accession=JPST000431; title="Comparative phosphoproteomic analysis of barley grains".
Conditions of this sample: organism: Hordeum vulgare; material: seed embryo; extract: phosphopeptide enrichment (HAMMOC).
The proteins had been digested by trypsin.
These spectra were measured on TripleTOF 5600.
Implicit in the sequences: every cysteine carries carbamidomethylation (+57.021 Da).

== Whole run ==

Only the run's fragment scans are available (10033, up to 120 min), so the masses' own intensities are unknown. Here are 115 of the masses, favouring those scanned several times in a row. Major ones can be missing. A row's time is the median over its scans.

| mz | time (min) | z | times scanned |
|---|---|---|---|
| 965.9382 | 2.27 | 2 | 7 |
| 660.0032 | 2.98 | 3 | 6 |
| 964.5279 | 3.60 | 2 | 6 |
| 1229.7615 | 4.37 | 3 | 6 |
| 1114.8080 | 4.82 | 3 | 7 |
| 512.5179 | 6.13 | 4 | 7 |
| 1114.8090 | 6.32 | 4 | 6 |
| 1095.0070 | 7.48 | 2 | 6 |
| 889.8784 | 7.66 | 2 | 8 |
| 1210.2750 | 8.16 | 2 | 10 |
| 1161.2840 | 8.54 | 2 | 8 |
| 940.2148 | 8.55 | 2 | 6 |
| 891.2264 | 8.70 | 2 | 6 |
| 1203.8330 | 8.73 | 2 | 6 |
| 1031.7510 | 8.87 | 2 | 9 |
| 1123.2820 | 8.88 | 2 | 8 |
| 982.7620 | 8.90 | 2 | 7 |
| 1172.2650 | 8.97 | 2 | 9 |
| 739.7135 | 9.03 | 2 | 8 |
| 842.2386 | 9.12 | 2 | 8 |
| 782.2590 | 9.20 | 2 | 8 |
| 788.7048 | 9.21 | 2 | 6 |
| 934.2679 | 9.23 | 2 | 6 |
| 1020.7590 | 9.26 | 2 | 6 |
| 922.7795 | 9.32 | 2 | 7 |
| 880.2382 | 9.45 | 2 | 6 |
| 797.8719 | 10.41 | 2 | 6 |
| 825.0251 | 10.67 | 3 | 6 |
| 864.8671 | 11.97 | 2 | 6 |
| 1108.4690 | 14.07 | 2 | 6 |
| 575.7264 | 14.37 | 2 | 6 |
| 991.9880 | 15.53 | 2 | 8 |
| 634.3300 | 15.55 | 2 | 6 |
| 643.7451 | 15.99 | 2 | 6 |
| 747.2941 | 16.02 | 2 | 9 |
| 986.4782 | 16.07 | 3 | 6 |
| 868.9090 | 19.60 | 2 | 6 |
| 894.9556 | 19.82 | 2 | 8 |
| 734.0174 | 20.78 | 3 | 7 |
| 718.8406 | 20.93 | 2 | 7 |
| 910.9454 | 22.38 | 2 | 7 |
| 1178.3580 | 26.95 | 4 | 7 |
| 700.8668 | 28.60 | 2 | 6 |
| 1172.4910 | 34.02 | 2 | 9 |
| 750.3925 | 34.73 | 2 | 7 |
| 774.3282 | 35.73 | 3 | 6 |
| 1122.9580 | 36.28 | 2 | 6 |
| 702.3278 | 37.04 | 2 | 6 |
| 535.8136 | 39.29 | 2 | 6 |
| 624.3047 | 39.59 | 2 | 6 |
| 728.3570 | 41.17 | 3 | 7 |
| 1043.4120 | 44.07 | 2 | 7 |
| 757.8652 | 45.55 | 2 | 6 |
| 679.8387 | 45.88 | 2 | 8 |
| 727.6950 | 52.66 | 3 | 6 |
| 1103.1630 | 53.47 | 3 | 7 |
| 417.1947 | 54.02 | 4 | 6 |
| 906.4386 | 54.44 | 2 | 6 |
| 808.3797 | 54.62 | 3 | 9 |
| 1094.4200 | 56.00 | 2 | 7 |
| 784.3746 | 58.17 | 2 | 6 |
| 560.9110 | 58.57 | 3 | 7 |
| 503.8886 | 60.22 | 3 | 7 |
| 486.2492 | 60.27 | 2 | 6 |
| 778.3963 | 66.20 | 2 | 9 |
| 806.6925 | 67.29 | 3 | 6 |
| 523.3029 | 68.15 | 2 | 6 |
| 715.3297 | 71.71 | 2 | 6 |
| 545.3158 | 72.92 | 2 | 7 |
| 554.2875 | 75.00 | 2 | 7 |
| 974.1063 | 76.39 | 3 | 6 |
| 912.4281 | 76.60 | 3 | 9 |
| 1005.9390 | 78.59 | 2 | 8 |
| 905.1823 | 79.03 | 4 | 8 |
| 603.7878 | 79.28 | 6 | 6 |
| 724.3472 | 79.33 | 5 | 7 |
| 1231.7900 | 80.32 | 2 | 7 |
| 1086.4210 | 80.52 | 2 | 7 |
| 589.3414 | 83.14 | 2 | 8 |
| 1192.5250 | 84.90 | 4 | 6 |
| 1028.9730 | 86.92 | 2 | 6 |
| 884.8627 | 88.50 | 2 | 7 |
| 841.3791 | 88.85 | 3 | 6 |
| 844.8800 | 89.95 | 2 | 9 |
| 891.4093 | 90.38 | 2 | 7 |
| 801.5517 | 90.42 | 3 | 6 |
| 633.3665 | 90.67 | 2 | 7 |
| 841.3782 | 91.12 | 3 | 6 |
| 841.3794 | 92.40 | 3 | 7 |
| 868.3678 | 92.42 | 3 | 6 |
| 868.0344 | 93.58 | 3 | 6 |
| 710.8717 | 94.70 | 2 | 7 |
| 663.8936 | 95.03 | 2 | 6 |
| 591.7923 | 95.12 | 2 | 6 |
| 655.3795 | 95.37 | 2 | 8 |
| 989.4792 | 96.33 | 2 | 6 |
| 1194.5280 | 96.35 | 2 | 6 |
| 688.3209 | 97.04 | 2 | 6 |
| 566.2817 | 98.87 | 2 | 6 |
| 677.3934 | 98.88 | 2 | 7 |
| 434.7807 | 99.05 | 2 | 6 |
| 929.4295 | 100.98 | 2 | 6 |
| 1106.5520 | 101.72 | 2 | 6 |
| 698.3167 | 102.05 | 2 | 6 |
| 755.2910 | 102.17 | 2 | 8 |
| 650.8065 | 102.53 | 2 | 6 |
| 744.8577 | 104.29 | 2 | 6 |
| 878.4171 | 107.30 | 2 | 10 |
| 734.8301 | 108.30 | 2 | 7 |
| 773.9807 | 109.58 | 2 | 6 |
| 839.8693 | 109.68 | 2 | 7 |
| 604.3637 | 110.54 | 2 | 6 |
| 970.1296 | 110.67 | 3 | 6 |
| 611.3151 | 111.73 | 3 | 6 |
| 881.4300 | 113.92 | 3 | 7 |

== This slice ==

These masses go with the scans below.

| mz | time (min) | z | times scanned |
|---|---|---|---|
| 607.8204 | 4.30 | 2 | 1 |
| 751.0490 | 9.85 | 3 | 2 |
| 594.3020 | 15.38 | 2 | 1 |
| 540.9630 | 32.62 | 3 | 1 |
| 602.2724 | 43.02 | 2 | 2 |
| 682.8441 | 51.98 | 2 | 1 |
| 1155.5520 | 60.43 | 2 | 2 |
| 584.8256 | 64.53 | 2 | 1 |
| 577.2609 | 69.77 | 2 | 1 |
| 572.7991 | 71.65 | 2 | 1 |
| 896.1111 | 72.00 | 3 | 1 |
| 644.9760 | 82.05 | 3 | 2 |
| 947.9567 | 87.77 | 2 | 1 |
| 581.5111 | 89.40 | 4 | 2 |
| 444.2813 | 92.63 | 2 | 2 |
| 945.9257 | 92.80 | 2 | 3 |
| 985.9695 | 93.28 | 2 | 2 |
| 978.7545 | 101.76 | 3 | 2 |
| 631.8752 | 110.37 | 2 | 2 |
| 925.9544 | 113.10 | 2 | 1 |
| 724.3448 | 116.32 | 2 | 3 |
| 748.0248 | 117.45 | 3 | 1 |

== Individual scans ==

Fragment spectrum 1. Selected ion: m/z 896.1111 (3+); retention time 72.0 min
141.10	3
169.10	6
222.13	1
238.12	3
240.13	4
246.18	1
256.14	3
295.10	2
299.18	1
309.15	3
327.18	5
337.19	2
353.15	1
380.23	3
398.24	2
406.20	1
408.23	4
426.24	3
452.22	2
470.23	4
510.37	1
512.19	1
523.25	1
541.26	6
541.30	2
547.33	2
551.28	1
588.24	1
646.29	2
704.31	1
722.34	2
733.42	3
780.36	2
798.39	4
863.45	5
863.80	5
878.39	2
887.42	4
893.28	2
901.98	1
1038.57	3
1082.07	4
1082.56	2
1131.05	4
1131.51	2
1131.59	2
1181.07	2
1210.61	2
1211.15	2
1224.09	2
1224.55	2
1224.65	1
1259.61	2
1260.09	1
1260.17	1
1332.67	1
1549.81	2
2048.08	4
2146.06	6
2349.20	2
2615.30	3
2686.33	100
Annotation: 141.10 a2, 169.10 b2, 222.13 b3-H2O, 240.13 b3, 246.18 y2, 309.15 b4-H2O, 398.24 a5, 408.23 b5-H2O, 426.24 b5, 470.23 int. PASVD, 523.25 b6-H2O, 541.26 b6, 733.42 y7, 863.45 precursor-H3PO4^3, 1038.57 y10, 1082.07 y20-H3PO4^2, 1131.05 y20^2, 1131.59 y21-H3PO4^2, 1210.61 y23-H3PO4^2, 1224.09 y22^2, 1259.61 y23^2, 2048.08 y19-H3PO4, 2146.06 y19, 2349.20 y22-H3PO4, 2615.30 y24, 2686.33 precursor
Peptide call: APASVDPILENAFRS(+79.97)PAHGESTLVK
Assignment confidence: good, 90%

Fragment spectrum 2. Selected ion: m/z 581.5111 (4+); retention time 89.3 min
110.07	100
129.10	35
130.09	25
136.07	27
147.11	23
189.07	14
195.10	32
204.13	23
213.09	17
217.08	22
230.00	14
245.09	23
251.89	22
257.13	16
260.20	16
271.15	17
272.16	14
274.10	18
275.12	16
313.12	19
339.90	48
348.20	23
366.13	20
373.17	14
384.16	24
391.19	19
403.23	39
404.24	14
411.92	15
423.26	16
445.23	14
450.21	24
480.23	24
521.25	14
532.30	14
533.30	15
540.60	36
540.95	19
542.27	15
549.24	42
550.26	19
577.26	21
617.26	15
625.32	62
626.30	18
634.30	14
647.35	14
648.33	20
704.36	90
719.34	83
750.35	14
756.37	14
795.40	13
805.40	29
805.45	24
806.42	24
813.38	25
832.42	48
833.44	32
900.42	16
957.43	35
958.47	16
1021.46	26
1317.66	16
Annotation: 110.07 imm(H), 129.10 y1-H2O, 130.09 y1-NH3, 136.07 imm(Y), 147.11 y1, 260.20 y2, 423.26 y3, 577.26 precursor-NH3^4, 625.32 y5, 634.30 b6, 756.37 y6, 813.38 y7, 900.42 y8, 957.43 y9, 1021.46 b10
Peptide call: HGGRPESGKDESEGSGMSDYLK
Assignment confidence: good, 90%

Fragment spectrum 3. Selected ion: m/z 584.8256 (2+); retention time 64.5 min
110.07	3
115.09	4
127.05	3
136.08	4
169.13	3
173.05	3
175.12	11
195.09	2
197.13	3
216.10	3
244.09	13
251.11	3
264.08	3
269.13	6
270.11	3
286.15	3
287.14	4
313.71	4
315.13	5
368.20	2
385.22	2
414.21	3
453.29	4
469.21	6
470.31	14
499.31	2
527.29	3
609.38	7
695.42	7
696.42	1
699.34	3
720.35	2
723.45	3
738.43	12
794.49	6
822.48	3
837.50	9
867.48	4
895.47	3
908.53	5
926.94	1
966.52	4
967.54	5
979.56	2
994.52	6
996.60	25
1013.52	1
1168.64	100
Annotation: 173.05 b2, 175.12 y1, 216.10 a3, 244.09 b3, 313.71 y5^2, 315.13 b4, 385.22 int. VER, 453.29 y4-NH3, 470.31 y4, 609.38 y5-NH3, 699.34 b7, 738.43 y6-NH3, 837.50 y7-NH3, 895.47 b9, 908.53 y8-NH3, 979.56 y9-NH3, 994.52 b10, 996.60 y9, 1168.64 precursor
Peptide call: GDAAVERPVVR
Assignment confidence: firm, 99%

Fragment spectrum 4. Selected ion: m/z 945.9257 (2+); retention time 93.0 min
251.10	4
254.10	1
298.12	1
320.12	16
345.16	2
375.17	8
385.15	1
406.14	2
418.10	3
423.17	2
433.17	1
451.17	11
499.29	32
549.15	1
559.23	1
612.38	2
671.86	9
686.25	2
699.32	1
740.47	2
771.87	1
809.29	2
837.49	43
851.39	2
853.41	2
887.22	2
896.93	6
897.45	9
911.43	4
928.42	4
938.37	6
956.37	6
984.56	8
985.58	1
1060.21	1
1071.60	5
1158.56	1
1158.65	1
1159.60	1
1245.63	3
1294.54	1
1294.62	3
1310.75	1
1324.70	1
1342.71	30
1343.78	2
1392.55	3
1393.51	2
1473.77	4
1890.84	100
Annotation: 251.10 b2, 320.12 b3-H3PO4, 418.10 b3, 451.17 b4-H3PO4, 499.29 y4, 549.15 b4, 612.38 y5, 671.86 y12^2, 837.49 y7, 853.41 y15-H3PO4^2, 896.93 precursor-H3PO4^2, 956.37 b9-H3PO4, 984.56 y8, 1071.60 y9, 1158.65 y10, 1324.70 y12-H2O, 1342.71 y12, 1392.55 b12, 1473.77 y13, 1890.84 precursor
Peptide call: SYS(+79.97)MPSSSFPQLPNIR
Assignment confidence: good, 90%
Alternative assignments: S(+79.97)YSMPSSSFPQLPNIR (speculative, 5%)

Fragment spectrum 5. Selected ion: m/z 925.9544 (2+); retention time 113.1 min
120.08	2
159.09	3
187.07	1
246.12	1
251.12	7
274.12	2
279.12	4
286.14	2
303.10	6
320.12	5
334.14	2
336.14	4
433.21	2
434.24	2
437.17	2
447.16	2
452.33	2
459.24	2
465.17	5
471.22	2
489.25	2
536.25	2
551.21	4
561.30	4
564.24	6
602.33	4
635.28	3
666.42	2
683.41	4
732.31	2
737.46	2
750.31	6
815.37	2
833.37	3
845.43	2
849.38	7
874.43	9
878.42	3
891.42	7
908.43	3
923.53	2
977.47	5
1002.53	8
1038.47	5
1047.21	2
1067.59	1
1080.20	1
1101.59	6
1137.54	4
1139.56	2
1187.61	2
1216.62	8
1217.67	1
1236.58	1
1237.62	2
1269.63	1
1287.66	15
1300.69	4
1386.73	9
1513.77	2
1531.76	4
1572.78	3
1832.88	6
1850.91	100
Annotation: 120.08 imm(F), 159.09 imm(W), 251.12 a2, 274.12 int. SW, 279.12 b2, 286.14 int. GEV, 320.12 y2, 336.14 b3, 433.21 int. FGEV, 447.16 b4-H2O, 465.17 b4, 551.21 y5, 564.24 b5, 635.28 b6, 732.31 b7-H2O, 750.31 b7, 849.38 b8, 874.43 y8, 977.47 b9, 1002.53 y9, 1101.59 y10, 1187.61 b11, 1216.62 y11, 1269.63 y12-H2O, 1287.66 y12, 1300.69 b12, 1386.73 y13, 1513.77 b15-H2O, 1572.78 y15
Peptide call: MFGEVADVKPLLSGSWD
Assignment confidence: firm, 99%

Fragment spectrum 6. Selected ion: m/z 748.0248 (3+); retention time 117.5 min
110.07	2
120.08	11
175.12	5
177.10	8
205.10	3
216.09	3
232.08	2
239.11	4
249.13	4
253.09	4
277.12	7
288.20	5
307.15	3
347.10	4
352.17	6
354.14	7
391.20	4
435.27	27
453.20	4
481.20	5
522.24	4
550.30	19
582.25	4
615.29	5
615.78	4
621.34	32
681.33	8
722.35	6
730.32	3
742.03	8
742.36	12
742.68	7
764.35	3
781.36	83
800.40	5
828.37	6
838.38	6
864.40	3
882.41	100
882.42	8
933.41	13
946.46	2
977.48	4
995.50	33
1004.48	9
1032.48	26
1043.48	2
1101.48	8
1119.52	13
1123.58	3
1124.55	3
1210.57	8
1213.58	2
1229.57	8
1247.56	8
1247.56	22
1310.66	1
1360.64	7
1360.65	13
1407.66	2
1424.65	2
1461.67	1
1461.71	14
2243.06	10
Annotation: 110.07 imm(H), 120.08 imm(F), 175.12 y1, 177.10 a2, 205.10 b2, 239.11 int. TH, 253.09 int. HD, 277.12 int. FE, 288.20 y2, 347.10 int. CAD, 352.17 b3, 354.14 int. THD, 435.27 y3, 481.20 b4, 550.30 y4, 615.29 b11-H2O^2, 615.78 b11-NH3^2, 621.34 y5, 681.33 b6, 722.35 b13-H2O^2, 742.03 precursor-H2O^3, 742.36 precursor-NH3^3, 764.35 y6-NH3, 781.36 y6, 838.38 b15-NH3^2, 864.40 y7-H2O, 882.41 y7, 933.41 b8, 977.48 y8-H2O, 995.50 y8, 1004.48 a9, 1032.48 b9, 1101.48 b10-H2O, 1119.52 b10, 1210.57 y10, 1229.57 b11-H2O, 1247.56 b11, 1360.65 b12, 1407.66 y12-NH3, 1461.71 b13
Peptide call: GFFEVTHDVSQLTCADFLR
Assignment confidence: firm, 99%

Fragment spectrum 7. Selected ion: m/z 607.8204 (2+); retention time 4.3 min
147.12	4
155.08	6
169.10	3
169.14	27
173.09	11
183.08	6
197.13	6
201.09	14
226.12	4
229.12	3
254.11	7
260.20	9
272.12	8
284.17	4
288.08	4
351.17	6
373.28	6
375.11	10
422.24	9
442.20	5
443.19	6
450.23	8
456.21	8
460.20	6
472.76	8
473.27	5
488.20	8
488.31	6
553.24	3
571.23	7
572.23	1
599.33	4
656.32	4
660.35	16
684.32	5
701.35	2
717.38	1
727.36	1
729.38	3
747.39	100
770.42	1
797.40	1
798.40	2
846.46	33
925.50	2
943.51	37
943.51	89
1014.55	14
Annotation: 147.12 y1, 169.10 int. AP, 173.09 a2, 183.08 b2-H2O, 229.12 int. DL, 254.11 b3-H2O, 260.20 y2, 272.12 b3, 288.08 int. GDD, 351.17 b4-H2O, 373.28 y3, 375.11 int. SGDD, 450.23 b5-H2O, 456.21 int. PVSGD, 488.31 y4, 571.23 int. PVSGDD, 660.35 y6, 729.38 y7-H2O, 747.39 y7, 846.46 y8, 925.50 y9-H2O, 943.51 y9, 1014.55 y10
Peptide call: EAAPVSGDDLLK
Assignment confidence: good, 90%

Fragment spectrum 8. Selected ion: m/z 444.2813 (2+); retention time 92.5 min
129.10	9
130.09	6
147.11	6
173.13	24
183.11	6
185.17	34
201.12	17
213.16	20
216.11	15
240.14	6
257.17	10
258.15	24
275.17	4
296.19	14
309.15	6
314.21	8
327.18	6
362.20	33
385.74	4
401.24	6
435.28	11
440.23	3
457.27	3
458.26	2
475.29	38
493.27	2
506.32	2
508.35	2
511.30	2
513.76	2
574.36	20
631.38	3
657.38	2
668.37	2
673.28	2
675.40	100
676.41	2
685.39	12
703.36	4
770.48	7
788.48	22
Annotation: 129.10 y1-H2O, 130.09 y1-NH3, 147.11 y1, 173.13 int. TV-CO, 183.11 int. TV-H2O, 185.17 a2, 201.12 int. TV, 213.16 b2, 258.15 y2-NH3, 275.17 y2, 296.19 b3-H2O, 314.21 b3, 362.20 y3, 385.74 y7-H2O^2, 401.24 int. TVIS, 435.28 precursor-H2O^2, 457.27 y4-H2O, 458.26 y4-NH3, 475.29 y4, 508.35 b5-H2O, 574.36 y5, 657.38 y6-H2O, 675.40 y6, 770.48 y7-H2O, 788.48 y7
Peptide call: VLTVISQK
Assignment confidence: firm, 99%

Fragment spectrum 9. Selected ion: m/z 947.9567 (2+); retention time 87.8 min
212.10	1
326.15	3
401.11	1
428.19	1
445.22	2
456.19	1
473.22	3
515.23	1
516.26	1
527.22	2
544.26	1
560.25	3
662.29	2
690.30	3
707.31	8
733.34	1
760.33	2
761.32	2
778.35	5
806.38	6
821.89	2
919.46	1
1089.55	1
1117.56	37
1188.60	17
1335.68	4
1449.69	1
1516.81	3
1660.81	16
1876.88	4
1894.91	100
Annotation: 212.10 int. PN, 326.15 int. PNN, 428.19 b4-H2O, 473.22 int. PNNF, 560.25 b5, 690.30 b6-NH3, 707.31 b6, 760.33 b7-H2O, 761.32 b7-NH3, 778.35 b7, 806.38 y7, 821.89 y15-H2O^2, 919.46 y8, 1089.55 b10, 1117.56 y10, 1188.60 b11, 1335.68 y12, 1449.69 y13, 1660.81 y15, 1894.91 precursor
Peptide call: FSPNNFAPTIVSGSWDR
Assignment confidence: firm, 99%

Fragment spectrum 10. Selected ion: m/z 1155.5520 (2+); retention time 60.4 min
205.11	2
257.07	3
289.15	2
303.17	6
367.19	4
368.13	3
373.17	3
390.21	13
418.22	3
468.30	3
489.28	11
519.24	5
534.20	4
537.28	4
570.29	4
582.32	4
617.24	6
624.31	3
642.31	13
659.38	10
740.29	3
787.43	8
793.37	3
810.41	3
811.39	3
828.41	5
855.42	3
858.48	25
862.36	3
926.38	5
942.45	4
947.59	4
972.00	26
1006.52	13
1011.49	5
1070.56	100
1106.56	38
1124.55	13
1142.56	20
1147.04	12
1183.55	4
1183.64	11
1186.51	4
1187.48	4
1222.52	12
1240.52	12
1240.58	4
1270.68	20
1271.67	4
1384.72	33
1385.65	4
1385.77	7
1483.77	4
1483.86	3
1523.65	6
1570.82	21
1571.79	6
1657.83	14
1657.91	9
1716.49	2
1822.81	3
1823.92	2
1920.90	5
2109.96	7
Annotation: 303.17 y3, 373.17 int. PSTS, 390.21 y4, 489.28 y5, 534.20 b5-H2O, 642.31 b7-H3PO4, 659.38 y7, 740.29 b7, 787.43 y8, 828.41 b9-H3PO4, 858.48 y9, 926.38 b9, 942.45 b10-H3PO4, 972.00 y20^2, 1006.52 y21-H3PO4^2, 1070.56 y11, 1106.56 precursor-H3PO4^2, 1142.56 b12-H3PO4, 1147.04 precursor-NH3^2, 1183.64 y12, 1222.52 b12-H2O, 1240.52 b12, 1270.68 y13, 1384.72 y14, 1483.77 y15, 1523.65 b15, 1570.82 y16, 1657.83 y17, 1920.90 b19, 2109.96 y21
Peptide call: SIS(+79.97)PSTSSVNSLPDAQGLVSGAR
Assignment confidence: good, 90%
Alternative assignments: S(+79.97)ISPSTSSVNSLPDAQGLVSGAR (speculative, 10%)

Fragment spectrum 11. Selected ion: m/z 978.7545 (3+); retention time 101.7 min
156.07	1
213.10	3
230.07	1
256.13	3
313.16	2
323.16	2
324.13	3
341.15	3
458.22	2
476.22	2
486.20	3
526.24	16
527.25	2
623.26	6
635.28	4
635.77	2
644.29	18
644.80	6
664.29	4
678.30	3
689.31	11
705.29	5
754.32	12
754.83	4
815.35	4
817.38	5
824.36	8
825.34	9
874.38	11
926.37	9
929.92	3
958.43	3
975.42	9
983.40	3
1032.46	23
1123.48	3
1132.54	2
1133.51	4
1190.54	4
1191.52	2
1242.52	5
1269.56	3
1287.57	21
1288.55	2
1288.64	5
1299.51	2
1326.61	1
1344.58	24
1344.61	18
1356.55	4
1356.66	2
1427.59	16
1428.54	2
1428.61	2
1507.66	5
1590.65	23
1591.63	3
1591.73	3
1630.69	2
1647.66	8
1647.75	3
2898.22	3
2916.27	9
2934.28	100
Annotation: 213.10 y2, 324.13 y3-NH3, 341.15 y3, 486.20 b4, 526.24 y5, 623.26 b5, 635.28 y14-H2O^2, 635.77 y14-NH3^2, 644.29 y14^2, 664.29 y15-NH3^2, 689.31 y6, 705.29 b15-H2O^2, 815.35 b17-H2O^2, 825.34 b7, 874.38 y9, 926.37 b8, 975.42 y10, 983.40 b9, 1032.46 y11, 1123.48 b25^2, 1133.51 y12, 1190.54 y13, 1242.52 b12, 1269.56 y14-H2O, 1287.57 y14, 1288.55 b28-H2O^2, 1344.58 y15, 1356.55 b14, 1427.59 b15, 1507.66 y16, 1590.65 b16, 1647.66 b17
Peptide call: DNQQHMATGTGTGGAYGPGTGTGGAYGQQGH
Assignment confidence: firm, 99%

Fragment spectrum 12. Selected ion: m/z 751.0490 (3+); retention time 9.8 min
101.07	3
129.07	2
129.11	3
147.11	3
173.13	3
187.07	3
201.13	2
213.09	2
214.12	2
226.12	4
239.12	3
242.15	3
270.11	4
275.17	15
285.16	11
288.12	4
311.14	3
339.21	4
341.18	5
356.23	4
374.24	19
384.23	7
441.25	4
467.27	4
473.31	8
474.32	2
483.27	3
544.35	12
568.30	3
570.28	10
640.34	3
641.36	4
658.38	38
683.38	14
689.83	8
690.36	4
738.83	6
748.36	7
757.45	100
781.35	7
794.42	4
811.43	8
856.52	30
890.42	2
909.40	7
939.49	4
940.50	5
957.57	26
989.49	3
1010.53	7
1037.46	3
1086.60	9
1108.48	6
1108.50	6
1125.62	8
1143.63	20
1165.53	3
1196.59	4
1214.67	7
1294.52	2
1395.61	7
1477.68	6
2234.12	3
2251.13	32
Annotation: 129.07 int. AG, 147.11 y1, 201.13 y2-NH3, 214.12 int. VN, 226.12 b2-H2O, 242.15 int. LQ, 275.17 y3, 356.23 y4-H2O, 374.24 y4, 384.23 int. VVNA, 473.31 y5, 544.35 y6, 570.28 b6-H3PO4, 641.36 y7-NH3, 658.38 y7, 683.38 b7-H3PO4, 738.83 b14-H2O^2, 757.45 y8, 781.35 b7, 811.43 b8-H3PO4, 856.52 y9, 909.40 b8, 939.49 b9-H3PO4, 957.57 y10, 1010.53 b10-H3PO4, 1037.46 b9, 1086.60 y11, 1108.50 b10, 1125.62 y12-H2O, 1143.63 y12, 1165.53 b11, 1196.59 b12-H3PO4, 1214.67 y13, 1395.61 b13, 1477.68 b14-NH3, 2251.13 precursor
Peptide call: DKTGS(+79.97)VLQQAGETVVNAVVGAK
Assignment confidence: fair, 80%
Alternative assignments: DKT(+79.97)GSVLQQAGETVVNAVVGAK (speculative, 20%)

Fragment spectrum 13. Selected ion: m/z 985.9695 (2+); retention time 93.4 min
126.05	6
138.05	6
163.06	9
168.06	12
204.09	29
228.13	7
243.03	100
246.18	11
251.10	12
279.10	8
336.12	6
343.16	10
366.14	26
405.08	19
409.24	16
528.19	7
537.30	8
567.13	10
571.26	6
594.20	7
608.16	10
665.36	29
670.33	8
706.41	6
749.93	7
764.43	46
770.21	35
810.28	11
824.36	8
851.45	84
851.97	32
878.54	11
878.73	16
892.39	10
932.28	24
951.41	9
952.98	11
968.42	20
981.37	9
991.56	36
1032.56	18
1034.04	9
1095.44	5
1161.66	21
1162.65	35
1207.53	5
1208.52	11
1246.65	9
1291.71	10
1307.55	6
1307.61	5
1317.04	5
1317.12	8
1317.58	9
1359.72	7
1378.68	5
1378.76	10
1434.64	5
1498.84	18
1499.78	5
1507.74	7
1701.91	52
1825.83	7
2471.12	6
Annotation: 246.18 y2, 251.10 a2, 279.10 b2, 336.12 b3, 409.24 y3, 1162.65 y10, 1291.71 y11
Peptide call: DYGEQSEGLNIVQEYVK
Assignment confidence: good, 90%

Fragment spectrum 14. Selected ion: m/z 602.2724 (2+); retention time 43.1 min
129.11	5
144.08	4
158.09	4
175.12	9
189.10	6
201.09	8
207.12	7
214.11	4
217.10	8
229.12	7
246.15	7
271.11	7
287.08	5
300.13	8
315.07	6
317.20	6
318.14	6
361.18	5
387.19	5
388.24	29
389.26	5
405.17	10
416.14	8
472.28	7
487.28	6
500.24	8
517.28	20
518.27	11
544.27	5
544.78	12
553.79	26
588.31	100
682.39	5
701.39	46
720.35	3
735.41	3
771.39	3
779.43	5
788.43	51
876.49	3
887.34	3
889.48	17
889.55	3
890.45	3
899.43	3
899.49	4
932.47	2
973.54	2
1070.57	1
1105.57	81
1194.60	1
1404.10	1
Annotation: 158.09 y1-NH3, 175.12 y1, 201.09 int. AE, 217.10 b2-H3PO4, 246.15 y2, 287.08 a2, 315.07 b2, 317.20 y3, 318.14 b3-H3PO4, 388.24 y4, 517.28 y5, 518.27 b5-H3PO4, 588.31 y6, 701.39 y7, 771.39 y8-NH3, 788.43 y8, 887.34 b8, 889.48 y9
Peptide call: S(+79.97)FTSLAEAAAR
Assignment confidence: firm, 99%

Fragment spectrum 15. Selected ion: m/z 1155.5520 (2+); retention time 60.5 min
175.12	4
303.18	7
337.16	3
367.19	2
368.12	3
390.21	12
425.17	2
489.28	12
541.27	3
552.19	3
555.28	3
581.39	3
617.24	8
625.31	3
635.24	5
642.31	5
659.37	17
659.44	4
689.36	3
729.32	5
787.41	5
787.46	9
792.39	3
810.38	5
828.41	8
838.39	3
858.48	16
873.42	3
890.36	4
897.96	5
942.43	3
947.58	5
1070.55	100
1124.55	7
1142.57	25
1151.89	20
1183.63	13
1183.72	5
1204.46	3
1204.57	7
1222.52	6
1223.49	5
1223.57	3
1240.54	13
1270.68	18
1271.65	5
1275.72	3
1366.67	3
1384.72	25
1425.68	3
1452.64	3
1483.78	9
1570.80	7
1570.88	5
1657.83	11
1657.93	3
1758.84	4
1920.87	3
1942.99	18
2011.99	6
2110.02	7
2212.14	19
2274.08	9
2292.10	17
The same precursor as scan 10 and at about the same time. Recurring here: scan 10's y9, y11, y12, y13, y14, y15, y16 and y17.
Annotation: 303.18 y3, 367.19 b4-H3PO4, 368.12 b3, 390.21 y4, 489.28 y5, 555.28 b6-H3PO4, 635.24 b6-H2O, 642.31 b7-H3PO4, 659.37 y7, 828.41 b9-H3PO4, 858.48 y9, 1070.55 y11, 1142.57 b12-H3PO4, 1183.63 y12, 1222.52 b12-H2O, 1240.54 b12, 1270.68 y13, 1384.72 y14, 1425.68 b15-H3PO4, 1452.64 b14, 1483.78 y15, 1570.80 y16, 1657.83 y17, 1920.87 b19, 1942.99 y20, 2011.99 y21-H3PO4, 2110.02 y21
Peptide call: SIS(+79.97)PSTSSVNSLPDAQGLVSGAR
Assignment confidence: fair, 80%
Alternative assignments: S(+79.97)ISPSTSSVNSLPDAQGLVSGAR (speculative, 20%)

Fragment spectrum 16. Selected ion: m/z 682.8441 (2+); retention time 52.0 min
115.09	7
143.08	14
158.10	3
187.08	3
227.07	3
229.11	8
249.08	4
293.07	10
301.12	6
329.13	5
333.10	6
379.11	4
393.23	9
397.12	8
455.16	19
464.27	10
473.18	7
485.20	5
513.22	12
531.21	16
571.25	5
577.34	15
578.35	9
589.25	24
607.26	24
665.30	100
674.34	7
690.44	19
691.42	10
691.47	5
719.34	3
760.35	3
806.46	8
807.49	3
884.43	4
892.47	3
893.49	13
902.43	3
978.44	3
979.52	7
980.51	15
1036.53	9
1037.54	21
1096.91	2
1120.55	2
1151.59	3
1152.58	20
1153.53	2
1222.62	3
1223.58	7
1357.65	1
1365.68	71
Annotation: 115.09 a2, 143.08 b2, 158.10 y1-NH3, 393.23 y3, 464.27 y4, 577.34 y5, 674.34 precursor-NH3^2, 690.44 y6, 892.47 y8, 979.52 y9, 1036.53 y10, 1151.59 y11, 1222.62 y12
Peptide call: AAADGSSDILAFAR
Assignment confidence: firm, 99%

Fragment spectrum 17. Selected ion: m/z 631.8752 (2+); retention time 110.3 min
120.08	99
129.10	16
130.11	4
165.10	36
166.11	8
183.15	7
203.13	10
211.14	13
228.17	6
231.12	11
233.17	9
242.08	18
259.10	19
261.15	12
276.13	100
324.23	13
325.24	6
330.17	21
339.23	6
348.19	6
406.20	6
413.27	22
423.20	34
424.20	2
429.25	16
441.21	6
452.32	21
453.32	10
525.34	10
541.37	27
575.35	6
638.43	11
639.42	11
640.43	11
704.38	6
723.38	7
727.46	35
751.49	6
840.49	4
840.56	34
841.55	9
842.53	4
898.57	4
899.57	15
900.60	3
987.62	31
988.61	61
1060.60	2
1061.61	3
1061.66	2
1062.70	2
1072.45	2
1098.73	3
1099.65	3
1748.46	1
Annotation: 120.08 imm(F), 203.13 y2, 228.17 int. VK, 259.10 b2-NH3, 261.15 int. FL, 276.13 b2, 324.23 int. PLL, 339.23 int. KPL, 413.27 y4, 423.20 b3, 541.37 y5, 640.43 y6, 704.38 b6-H2O, 727.46 y7, 840.56 y8, 987.62 y9, 1060.60 b9
Peptide call: FQFLSVKPLLA
Assignment confidence: good, 90%

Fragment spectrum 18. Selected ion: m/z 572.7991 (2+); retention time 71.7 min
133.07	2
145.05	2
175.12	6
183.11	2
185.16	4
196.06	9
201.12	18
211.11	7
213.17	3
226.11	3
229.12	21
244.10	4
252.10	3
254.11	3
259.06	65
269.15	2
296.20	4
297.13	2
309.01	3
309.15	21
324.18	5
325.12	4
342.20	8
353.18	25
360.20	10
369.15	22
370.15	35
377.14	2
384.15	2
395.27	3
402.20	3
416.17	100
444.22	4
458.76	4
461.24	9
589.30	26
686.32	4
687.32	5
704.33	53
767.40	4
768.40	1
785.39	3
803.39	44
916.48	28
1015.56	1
Annotation: 175.12 y1, 201.12 a2, 211.11 b2-H2O, 342.20 b3, 360.20 y3, 402.20 y7^2, 444.22 y4-NH3, 461.24 y4, 589.30 y5, 686.32 y6-H2O, 687.32 y6-NH3, 704.33 y6, 767.40 b7-H2O, 785.39 b7, 803.39 y7, 916.48 y8, 1015.56 y9
Peptide call: EVIVDQTGQR
Assignment confidence: firm, 99%

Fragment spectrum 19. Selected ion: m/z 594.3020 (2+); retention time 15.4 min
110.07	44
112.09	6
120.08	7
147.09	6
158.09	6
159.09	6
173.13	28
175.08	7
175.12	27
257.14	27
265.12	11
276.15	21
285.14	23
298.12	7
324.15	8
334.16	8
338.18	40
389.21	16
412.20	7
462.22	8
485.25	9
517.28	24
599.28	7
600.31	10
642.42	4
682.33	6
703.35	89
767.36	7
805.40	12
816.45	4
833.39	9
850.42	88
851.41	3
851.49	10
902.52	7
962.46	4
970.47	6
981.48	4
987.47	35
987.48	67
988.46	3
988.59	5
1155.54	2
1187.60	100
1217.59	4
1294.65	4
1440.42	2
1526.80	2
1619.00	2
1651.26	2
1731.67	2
Annotation: 110.07 imm(H), 112.09 imm(R-NH3), 120.08 imm(F), 173.13 a2, 175.12 y1, 257.14 int. HF-CO, 285.14 int. HF, 338.18 b3, 389.21 y3, 462.22 int. FWQ, 485.25 b4, 599.28 int. HFWQ, 703.35 y5, 833.39 y6-NH3, 850.42 y6, 987.48 y7, 1187.60 precursor
Peptide call: TVHFWQVDR
Assignment confidence: firm, 99%

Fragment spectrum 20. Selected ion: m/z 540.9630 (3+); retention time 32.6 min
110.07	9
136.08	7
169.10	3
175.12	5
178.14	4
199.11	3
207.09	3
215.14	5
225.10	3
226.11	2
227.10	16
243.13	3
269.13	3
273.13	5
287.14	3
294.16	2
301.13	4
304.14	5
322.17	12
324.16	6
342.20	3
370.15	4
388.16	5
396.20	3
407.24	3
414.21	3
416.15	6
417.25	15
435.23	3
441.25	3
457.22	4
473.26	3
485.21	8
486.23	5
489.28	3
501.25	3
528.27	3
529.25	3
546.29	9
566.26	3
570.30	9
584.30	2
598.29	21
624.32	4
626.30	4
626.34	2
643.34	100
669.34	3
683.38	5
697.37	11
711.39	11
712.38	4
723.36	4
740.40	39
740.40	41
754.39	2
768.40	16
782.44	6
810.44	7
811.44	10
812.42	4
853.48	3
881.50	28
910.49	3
Annotation: 110.07 imm(H), 136.08 imm(Y), 169.10 int. AP, 175.12 y1, 199.11 int. PE-CO, 215.14 int. EI-CO, 227.10 int. PE, 243.13 int. EI, 273.13 int. HY-CO, 287.14 y2-NH3, 301.13 int. HY, 324.16 int. PPE, 388.16 int. SHY, 417.25 y3, 435.23 b4, 441.25 b8^2, 485.21 int. PSHY, 528.27 y4-H2O, 546.29 y4, 570.30 a5, 598.29 b5, 643.34 y5, 711.39 b6, 723.36 y6-NH3, 740.40 y6, 754.39 y13^2, 810.44 b7, 811.44 y7, 881.50 b8, 910.49 y8
Peptide call: LPSHYLVAPPEIER
Assignment confidence: firm, 99%

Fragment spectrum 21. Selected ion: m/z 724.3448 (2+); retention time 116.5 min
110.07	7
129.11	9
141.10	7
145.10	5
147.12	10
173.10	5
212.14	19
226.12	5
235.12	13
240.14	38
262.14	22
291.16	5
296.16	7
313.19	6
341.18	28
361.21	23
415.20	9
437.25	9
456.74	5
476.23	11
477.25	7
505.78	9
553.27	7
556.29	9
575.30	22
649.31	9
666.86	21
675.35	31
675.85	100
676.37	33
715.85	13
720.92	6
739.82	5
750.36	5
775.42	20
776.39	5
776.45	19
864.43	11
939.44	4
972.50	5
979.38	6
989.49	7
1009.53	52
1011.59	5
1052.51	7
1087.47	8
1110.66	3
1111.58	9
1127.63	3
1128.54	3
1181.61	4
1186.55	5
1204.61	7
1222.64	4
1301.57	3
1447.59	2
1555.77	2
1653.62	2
Annotation: 110.07 imm(H), 262.14 y2, 341.18 b4-H3PO4, 361.21 y3, 437.25 int. HSIV, 456.74 y8^2, 476.23 y4, 575.30 y5, 675.35 precursor-H3PO4^2, 775.42 y7, 989.49 b10-H3PO4, 1009.53 y9, 1087.47 b10, 1181.61 y11, 1186.55 b11, 1301.57 b12
Peptide call: S(+79.97)VATPHSIVDVDK
Assignment confidence: firm, 98%

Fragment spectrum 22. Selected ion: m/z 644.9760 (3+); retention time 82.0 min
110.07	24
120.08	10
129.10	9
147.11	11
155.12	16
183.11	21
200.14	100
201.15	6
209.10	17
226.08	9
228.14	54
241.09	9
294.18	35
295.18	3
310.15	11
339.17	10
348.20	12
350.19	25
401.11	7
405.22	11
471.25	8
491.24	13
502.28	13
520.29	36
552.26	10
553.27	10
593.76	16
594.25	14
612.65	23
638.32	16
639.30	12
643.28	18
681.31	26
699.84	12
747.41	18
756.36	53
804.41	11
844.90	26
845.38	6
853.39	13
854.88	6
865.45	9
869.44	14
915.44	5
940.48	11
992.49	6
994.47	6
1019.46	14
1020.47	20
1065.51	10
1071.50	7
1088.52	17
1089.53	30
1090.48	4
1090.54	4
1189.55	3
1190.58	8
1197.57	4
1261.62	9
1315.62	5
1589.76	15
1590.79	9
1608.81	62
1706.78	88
Annotation: 120.08 imm(F), 129.10 y1-H2O, 147.11 y1, 200.14 a2, 228.14 b2, 294.18 y2, 310.15 int. HAT, 405.22 y3-H2O, 520.29 int. PLHAT, 552.26 y4, 593.76 y9^2, 639.30 precursor-NH3^3, 681.31 y5, 747.41 b7, 804.41 y14-H3PO4^2, 844.90 y14-NH3^2, 853.39 y14^2, 1088.52 y9-H3PO4
Peptide call: NLPLHATPS(+79.97)QLEEEFK
Assignment confidence: good, 85%

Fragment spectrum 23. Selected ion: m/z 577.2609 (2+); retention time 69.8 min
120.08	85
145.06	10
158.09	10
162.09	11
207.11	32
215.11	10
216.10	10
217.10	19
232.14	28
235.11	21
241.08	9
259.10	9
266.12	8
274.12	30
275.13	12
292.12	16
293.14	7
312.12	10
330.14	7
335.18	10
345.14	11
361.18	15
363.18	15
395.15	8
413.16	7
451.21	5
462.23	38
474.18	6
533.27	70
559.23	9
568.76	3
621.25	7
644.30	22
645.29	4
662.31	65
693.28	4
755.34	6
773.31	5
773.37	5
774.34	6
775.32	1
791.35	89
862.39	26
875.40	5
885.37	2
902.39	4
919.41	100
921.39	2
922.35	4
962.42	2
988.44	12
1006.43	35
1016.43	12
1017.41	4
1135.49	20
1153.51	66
Annotation: 120.08 imm(F), 158.09 y1-NH3, 207.11 a2, 215.11 y2-NH3, 216.10 int. SGA, 217.10 b2-H2O, 232.14 y2, 235.11 b2, 274.12 b3-H2O, 292.12 b3, 345.14 int. SGAE, 361.18 y3, 451.21 y9-H2O^2, 462.23 y4, 533.27 y5, 621.25 b6, 644.30 y6-H2O, 645.29 y6-NH3, 662.31 y6, 774.34 y7-NH3, 775.32 b8-H2O, 791.35 y7, 862.39 y8, 902.39 y9-NH3, 919.41 y9, 988.44 y10-H2O, 1006.43 y10, 1153.51 precursor
Peptide call: FSGAEEATEGR
Assignment confidence: firm, 99%

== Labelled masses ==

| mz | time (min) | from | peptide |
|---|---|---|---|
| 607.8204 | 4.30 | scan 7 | EAAPVSGDDLLK |
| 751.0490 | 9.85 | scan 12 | DKTGS(+79.97)VLQQAGETVVNAVVGAK (site uncertain) |
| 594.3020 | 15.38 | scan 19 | TVHFWQVDR |
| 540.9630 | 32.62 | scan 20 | LPSHYLVAPPEIER |
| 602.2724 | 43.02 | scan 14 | S(+79.97)FTSLAEAAAR |
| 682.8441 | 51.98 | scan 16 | AAADGSSDILAFAR |
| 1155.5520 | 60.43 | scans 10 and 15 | SIS(+79.97)PSTSSVNSLPDAQGLVSGAR (site uncertain) |
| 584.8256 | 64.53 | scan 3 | GDAAVERPVVR |
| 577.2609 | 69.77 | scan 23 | FSGAEEATEGR |
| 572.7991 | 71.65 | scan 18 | EVIVDQTGQR |
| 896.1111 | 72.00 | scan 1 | APASVDPILENAFRS(+79.97)PAHGESTLVK |
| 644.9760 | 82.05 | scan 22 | NLPLHATPS(+79.97)QLEEEFK |
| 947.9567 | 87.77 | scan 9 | FSPNNFAPTIVSGSWDR |
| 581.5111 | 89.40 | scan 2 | HGGRPESGKDESEGSGMSDYLK |
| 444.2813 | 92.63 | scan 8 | VLTVISQK |
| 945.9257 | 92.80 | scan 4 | SYS(+79.97)MPSSSFPQLPNIR (site uncertain) |
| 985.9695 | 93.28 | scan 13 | DYGEQSEGLNIVQEYVK |
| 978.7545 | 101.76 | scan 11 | DNQQHMATGTGTGGAYGPGTGTGGAYGQQGH |
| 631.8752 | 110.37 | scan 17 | FQFLSVKPLLA |
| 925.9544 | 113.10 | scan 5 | MFGEVADVKPLLSGSWD |
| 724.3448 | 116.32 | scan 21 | S(+79.97)VATPHSIVDVDK |
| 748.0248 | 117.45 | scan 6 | GFFEVTHDVSQLTCADFLR |